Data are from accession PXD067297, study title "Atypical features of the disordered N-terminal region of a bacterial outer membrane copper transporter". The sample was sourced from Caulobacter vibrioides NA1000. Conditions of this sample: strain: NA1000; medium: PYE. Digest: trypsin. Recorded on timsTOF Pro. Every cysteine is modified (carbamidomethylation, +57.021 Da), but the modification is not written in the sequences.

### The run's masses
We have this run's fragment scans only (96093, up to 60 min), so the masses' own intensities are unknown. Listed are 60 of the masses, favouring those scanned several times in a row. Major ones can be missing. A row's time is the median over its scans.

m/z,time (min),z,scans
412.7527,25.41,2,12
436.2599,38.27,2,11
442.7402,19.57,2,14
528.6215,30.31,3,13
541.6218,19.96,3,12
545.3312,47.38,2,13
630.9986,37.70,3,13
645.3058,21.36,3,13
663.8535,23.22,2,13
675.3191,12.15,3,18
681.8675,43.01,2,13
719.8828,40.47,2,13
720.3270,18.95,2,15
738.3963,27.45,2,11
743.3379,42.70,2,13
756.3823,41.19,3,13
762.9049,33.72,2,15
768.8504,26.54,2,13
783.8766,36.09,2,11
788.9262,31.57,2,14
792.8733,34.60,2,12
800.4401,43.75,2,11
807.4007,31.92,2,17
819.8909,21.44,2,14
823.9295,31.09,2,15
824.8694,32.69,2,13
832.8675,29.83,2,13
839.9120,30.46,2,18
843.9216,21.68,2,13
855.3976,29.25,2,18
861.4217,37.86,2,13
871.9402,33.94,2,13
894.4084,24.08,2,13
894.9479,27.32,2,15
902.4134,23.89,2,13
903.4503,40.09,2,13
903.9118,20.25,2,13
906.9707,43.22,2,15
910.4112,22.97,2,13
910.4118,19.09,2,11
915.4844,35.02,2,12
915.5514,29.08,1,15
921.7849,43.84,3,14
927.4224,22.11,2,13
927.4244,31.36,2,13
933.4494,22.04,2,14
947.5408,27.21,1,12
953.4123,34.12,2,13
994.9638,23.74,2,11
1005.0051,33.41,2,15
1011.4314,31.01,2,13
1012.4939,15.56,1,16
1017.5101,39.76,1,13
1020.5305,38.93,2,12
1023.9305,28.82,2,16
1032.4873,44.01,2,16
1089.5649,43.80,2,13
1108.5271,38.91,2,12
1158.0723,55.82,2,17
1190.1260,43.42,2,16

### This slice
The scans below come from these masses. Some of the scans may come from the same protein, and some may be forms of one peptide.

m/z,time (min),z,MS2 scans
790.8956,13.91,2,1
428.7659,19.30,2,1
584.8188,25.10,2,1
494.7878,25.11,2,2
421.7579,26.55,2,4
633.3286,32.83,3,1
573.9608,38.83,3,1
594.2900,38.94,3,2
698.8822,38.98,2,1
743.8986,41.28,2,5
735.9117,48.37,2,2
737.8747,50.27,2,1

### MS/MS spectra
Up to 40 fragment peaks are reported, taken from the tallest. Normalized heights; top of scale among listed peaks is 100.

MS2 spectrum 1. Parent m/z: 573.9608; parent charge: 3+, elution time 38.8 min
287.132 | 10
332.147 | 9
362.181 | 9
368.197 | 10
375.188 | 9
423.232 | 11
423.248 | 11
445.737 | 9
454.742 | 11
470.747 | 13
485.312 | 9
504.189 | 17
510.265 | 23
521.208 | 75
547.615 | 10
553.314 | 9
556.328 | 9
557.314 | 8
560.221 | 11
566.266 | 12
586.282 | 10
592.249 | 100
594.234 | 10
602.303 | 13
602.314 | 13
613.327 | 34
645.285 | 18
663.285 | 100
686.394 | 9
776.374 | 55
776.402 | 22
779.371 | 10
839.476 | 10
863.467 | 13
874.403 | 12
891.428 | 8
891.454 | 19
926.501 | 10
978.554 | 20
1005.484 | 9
Peptide: TTTAINLGTALAACGER [0.90]
Source protein: Chromosome partitioning protein ParA (parA, B8GW31)
Marked peaks:
ion	m/z
y4	521.208
y5 +A	592.249
y6 +A	663.285
y6²⁺	332.147
y7 +L	776.374
y10 +GTA	1005.484
b4	375.188
b6 +IN	602.314
y2-NH3	287.132
y4-NH3	504.189
y6-H2O	645.285
b10-H2O	926.501

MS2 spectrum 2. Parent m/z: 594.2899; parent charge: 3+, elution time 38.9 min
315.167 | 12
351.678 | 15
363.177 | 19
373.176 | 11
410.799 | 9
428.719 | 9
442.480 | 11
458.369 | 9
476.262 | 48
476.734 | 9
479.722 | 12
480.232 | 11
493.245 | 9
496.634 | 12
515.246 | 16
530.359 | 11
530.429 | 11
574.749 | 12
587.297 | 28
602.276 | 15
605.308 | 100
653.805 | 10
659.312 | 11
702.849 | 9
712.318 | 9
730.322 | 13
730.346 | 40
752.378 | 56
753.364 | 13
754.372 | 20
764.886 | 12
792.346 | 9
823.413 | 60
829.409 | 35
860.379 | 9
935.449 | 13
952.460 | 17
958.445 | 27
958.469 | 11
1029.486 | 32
Peptide: AKDETGGAVEAFELMGR [0.99]
Source protein: FAD/FMN-containing dehydrogenase (CCNA_03500, A0A0H3CD86)
Marked peaks:
ion	m/z
y3 +MGR	363.177
y4 +L	476.262
y5 +E	605.308
y6 +F	752.378
y7 +A	823.413
y8 +E	952.460
y8²⁺	476.734
b3 +AKD	315.167
b6 +ETG	602.276
b7 +G	659.312
b8 +A	730.346
b9 +V	829.409
b10 +E	958.445
b10²⁺	479.722
b11 +A	1029.486
b11²⁺	515.246
y5-H2O	587.297
b8-H2O	712.318

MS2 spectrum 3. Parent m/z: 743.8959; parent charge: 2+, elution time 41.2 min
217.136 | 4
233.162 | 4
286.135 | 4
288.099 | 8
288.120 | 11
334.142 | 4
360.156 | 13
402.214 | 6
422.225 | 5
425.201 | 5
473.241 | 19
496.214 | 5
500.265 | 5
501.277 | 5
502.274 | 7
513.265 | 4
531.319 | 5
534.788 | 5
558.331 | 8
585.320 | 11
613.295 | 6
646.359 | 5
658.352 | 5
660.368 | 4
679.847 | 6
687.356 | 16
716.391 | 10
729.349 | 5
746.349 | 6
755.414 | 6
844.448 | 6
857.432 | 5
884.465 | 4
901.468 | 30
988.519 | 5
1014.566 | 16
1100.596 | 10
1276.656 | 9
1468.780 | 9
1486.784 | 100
Peptide: IPDFIGQANAAIEK [0.99]
Source protein: FAD/FMN-containing dehydrogenase (CCNA_03500, A0A0H3CD86)
Marked peaks:
ion	m/z
y5	531.319
y7 +AN	716.391
y8 +Q	844.448
y9 +G	901.468
y10 +I	1014.566
y12 +DF	1276.656
y13²⁺ +P	687.356
b4	473.241
parent	1486.784
int. PDF	360.156

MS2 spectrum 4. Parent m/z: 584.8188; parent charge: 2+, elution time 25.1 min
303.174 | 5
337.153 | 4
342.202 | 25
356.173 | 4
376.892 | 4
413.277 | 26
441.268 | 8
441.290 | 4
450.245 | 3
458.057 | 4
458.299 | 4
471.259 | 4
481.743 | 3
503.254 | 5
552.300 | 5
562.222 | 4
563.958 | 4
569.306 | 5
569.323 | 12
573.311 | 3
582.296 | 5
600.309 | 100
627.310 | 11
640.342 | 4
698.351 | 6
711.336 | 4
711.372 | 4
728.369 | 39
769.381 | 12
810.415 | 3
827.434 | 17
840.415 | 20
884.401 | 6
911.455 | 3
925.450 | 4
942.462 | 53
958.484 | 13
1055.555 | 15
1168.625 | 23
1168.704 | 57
Peptide: ILDVQPEAGAR [0.99]
Source protein: GntR-family transcriptional regulator (CCNA_02744, A0A0H3CAL5)
Marked peaks:
ion	m/z
y3 +GAR	303.174
y5 +EA	503.254
y6 +P	600.309
y7 +Q	728.369
y8 +V	827.434
y9 +D	942.462
y10 +L	1055.555
b3 +ILD	342.202
b4 +V	441.268
b5 +Q	569.323
y6-H2O	582.296
y7-NH3	711.336
y7-NH3²⁺	356.173
y8-NH3	810.415
y9-NH3	925.450
b5-NH3	552.300
a4	413.277
parent	1168.625

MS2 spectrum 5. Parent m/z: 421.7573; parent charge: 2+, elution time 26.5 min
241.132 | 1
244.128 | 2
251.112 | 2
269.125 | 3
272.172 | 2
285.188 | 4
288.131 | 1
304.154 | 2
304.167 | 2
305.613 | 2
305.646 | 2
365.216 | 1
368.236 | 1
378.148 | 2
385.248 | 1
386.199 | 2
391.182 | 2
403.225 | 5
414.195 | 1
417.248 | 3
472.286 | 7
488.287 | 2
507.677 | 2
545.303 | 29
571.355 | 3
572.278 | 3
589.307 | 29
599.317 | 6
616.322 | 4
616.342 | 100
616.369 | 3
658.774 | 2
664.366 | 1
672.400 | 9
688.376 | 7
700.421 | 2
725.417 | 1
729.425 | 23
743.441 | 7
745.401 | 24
Peptide: LLAGALER [0.99]
Source protein: FAD/FMN-containing dehydrogenase (CCNA_03500, A0A0H3CD86)
Marked peaks:
ion	m/z
y2 +ER	304.167
y3 +L	417.248
y4 +A	488.287
y5 +G	545.303
y6 +A	616.342
y7 +L	729.425
y7²⁺	365.216
y6-NH3	599.317

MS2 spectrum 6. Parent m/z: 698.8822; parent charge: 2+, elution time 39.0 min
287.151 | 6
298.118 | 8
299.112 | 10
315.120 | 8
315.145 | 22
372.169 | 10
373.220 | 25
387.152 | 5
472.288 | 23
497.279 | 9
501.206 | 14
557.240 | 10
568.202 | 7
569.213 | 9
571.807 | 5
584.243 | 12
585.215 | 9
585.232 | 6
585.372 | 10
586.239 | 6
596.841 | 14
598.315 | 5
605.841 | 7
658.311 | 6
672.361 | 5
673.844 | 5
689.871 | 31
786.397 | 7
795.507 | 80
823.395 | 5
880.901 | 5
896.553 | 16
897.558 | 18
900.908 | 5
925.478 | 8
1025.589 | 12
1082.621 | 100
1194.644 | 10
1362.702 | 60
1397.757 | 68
Peptide: WQGETPLLVTPR [0.99]
Source protein: FAD/FMN-containing dehydrogenase (CCNA_03500, A0A0H3CD86)
Marked peaks:
ion	m/z
y3 +TPR	373.220
y4 +V	472.288
y5 +L	585.372
y7 +PL	795.507
y8 +T	896.553
y9 +E	1025.589
y10 +G	1082.621
y11²⁺ +Q	605.841
b2 +WQ	315.145
b3 +G	372.169
b4 +E	501.206
b8	925.478
y11-H2O²⁺	596.841
b2-NH3	298.118
b5-H2O	584.243
b5-NH3	585.232
a2	287.151
parent-H2O²⁺	689.871
y8 M+1	897.558

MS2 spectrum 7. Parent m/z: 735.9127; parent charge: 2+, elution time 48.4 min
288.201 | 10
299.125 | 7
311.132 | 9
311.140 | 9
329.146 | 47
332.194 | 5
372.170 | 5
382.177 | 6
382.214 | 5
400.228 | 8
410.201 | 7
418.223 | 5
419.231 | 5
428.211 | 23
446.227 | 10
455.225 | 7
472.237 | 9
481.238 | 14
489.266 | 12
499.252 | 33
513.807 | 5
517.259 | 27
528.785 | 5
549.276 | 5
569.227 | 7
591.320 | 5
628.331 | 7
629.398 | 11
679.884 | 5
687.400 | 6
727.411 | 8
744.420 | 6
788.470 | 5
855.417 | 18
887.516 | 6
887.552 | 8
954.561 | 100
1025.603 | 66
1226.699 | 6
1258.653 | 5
Peptide: SGTTVAPLDLVELR [0.90]
Source protein: GntR-family transcriptional regulator (CCNA_02744, A0A0H3CAL5)
Marked peaks:
ion	m/z
y2 +LR	288.201
y5 +LVE	629.398
y6 +D	744.420
y8 +PL	954.561
y9 +A	1025.603
b5	446.227
b6 +A	517.259
b8 +PL	727.411
b4-H2O	329.146
b5-H2O	428.211
b6-H2O	499.252
a6	489.266

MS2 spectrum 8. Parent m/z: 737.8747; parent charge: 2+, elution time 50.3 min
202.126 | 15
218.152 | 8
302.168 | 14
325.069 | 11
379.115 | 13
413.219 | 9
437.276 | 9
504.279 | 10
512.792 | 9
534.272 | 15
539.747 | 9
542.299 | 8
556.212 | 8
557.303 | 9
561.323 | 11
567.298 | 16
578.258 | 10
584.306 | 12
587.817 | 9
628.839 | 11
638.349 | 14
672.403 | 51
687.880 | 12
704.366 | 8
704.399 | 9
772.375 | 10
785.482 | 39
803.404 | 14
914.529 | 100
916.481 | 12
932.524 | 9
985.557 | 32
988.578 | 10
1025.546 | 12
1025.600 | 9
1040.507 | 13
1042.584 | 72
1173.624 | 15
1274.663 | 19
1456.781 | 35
Peptide: TCDLPALVAMDLR [0.85]
Source protein: GntR-family transcriptional regulator (CCNA_02744, A0A0H3CAL5)
Marked peaks:
ion	m/z
y4	534.272
y6 +VA	704.366
y9 +PAL	985.557
Probable co-eluting peptide: TVTMQELINNIAK, charge 2, m/z 737.90; its peaks: y2 218.152, y6 672.403, y8 914.529, b8 916.481, y9 1042.584, y10 1173.624

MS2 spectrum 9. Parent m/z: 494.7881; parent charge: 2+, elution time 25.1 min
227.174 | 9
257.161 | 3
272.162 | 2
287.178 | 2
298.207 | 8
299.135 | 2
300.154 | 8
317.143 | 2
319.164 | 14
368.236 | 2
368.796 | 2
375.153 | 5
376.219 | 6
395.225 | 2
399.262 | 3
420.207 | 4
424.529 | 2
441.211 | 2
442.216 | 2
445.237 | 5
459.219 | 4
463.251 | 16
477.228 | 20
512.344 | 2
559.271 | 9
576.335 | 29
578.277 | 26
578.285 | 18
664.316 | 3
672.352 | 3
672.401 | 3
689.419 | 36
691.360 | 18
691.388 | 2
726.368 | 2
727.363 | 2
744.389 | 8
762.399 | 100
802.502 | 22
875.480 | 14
Peptide: GEILLSTQK [0.99]
Source protein: FAD/FMN-containing dehydrogenase (CCNA_03500, A0A0H3CD86)
Marked peaks:
ion	m/z
y3 +TQK	376.219
y4 +S	463.251
y5 +L	576.335
y6 +L	689.419
y7 +I	802.502
b3 +GEI	300.154
y2-H2O	257.161
y4-H2O	445.237
b4-H2O	395.225
a3	272.162
int. STQ-H2O	299.135
int. STQ	317.143

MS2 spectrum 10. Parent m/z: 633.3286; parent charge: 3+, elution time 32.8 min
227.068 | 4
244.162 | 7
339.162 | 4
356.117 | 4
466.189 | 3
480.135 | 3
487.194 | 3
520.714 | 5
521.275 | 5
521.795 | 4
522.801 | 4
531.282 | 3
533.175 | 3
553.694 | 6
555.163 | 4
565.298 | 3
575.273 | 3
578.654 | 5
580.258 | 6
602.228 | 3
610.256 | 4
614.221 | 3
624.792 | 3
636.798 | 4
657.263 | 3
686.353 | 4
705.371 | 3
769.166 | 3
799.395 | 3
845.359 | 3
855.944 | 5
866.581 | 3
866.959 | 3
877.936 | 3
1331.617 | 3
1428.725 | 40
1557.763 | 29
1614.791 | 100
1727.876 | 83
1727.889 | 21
Peptide: AVLGEGGWSQDRDVIAPK [0.90]
Source protein: FAD/FMN-containing dehydrogenase (CCNA_03500, A0A0H3CD86)
Marked peaks:
ion	m/z
y2 +PK	244.162
y12²⁺	686.353
y13 +G	1428.725
y14 +E	1557.763
y15 +G	1614.791
y16 +L	1727.876
y15-NH3²⁺	799.395

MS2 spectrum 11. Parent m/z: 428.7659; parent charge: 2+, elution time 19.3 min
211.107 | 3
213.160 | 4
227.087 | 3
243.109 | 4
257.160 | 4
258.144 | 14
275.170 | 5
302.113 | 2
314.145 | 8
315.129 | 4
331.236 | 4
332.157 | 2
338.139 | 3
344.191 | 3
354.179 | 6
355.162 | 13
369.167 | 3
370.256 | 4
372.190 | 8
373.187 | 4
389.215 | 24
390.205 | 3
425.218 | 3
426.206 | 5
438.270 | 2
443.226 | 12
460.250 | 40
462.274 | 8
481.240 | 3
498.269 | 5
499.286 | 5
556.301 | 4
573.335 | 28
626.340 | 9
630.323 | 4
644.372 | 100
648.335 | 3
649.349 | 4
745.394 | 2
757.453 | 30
Peptide: VLAIANQK [0.99]
Source protein: Chromosome partitioning protein ParA (parA, B8GW31)
Marked peaks:
ion	m/z
y2 +QK	275.170
y3 +N	389.215
y4 +A	460.250
y5 +I	573.335
y6 +A	644.372
y7 +L	757.453
b2 +VL	213.160
y2-H2O	257.160
y2-NH3	258.144
y3-NH3	372.190
y4-NH3	443.226
y5-NH3	556.301
int. NQ	243.109
int. ANQ	314.145

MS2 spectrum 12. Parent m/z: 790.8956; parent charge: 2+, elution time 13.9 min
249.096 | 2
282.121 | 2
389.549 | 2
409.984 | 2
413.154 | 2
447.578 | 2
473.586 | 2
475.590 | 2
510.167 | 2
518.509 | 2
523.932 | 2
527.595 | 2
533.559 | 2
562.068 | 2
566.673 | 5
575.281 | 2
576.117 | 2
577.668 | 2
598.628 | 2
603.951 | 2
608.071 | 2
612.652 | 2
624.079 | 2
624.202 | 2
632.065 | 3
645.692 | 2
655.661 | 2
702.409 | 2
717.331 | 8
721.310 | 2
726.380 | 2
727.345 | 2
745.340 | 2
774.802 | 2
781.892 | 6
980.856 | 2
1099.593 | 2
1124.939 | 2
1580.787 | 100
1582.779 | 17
Peptide: EGHSAGQKPEGAVWK [0.60]
Source protein: FAD/FMN-containing dehydrogenase (CCNA_03500, A0A0H3CD86), if the peptide is right
Marked peaks:
ion	m/z
y10	1099.593
y14²⁺	726.380
parent-H2O²⁺	781.892
parent	1580.787

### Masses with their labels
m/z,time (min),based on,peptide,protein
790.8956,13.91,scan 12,EGHSAGQKPEGAVWK (uncertain),"FAD/FMN-containing dehydrogenase (A0A0H3CD86), if the peptide is right"
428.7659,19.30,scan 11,VLAIANQK,parA
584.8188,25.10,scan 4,ILDVQPEAGAR,GntR-family transcriptional regulator (A0A0H3CAL5)
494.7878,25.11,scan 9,GEILLSTQK,FAD/FMN-containing dehydrogenase (A0A0H3CD86)
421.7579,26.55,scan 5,LLAGALER,FAD/FMN-containing dehydrogenase (A0A0H3CD86)
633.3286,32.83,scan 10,AVLGEGGWSQDRDVIAPK,FAD/FMN-containing dehydrogenase (A0A0H3CD86)
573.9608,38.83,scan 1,TTTAINLGTALAACGER,parA
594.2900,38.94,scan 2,AKDETGGAVEAFELMGR,FAD/FMN-containing dehydrogenase (A0A0H3CD86)
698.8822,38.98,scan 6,WQGETPLLVTPR,FAD/FMN-containing dehydrogenase (A0A0H3CD86)
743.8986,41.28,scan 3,IPDFIGQANAAIEK,FAD/FMN-containing dehydrogenase (A0A0H3CD86)
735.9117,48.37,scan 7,SGTTVAPLDLVELR,GntR-family transcriptional regulator (A0A0H3CAL5)
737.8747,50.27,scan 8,TCDLPALVAMDLR,GntR-family transcriptional regulator (A0A0H3CAL5)

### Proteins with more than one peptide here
- Scans 1 and 11: 2 peptides of Chromosome partitioning protein ParA (parA, B8GW31). These scans cover residues 8-15 and 21-37 of its 267 residues.
- Scans 2, 3, 5, 6, 9 and 10: 6 peptides of FAD/FMN-containing dehydrogenase (CCNA_03500, A0A0H3CD86). These scans cover residues 15-32, 40-51, 87-95, 242-258, 302-309 and 356-369 of its 469 residues. Scan 12 may belong here too.
- Scans 4, 7 and 8: 3 peptides of GntR-family transcriptional regulator (CCNA_02744, A0A0H3CAL5). These scans cover residues 90-103, 145-157 and 227-237 of its 238 residues.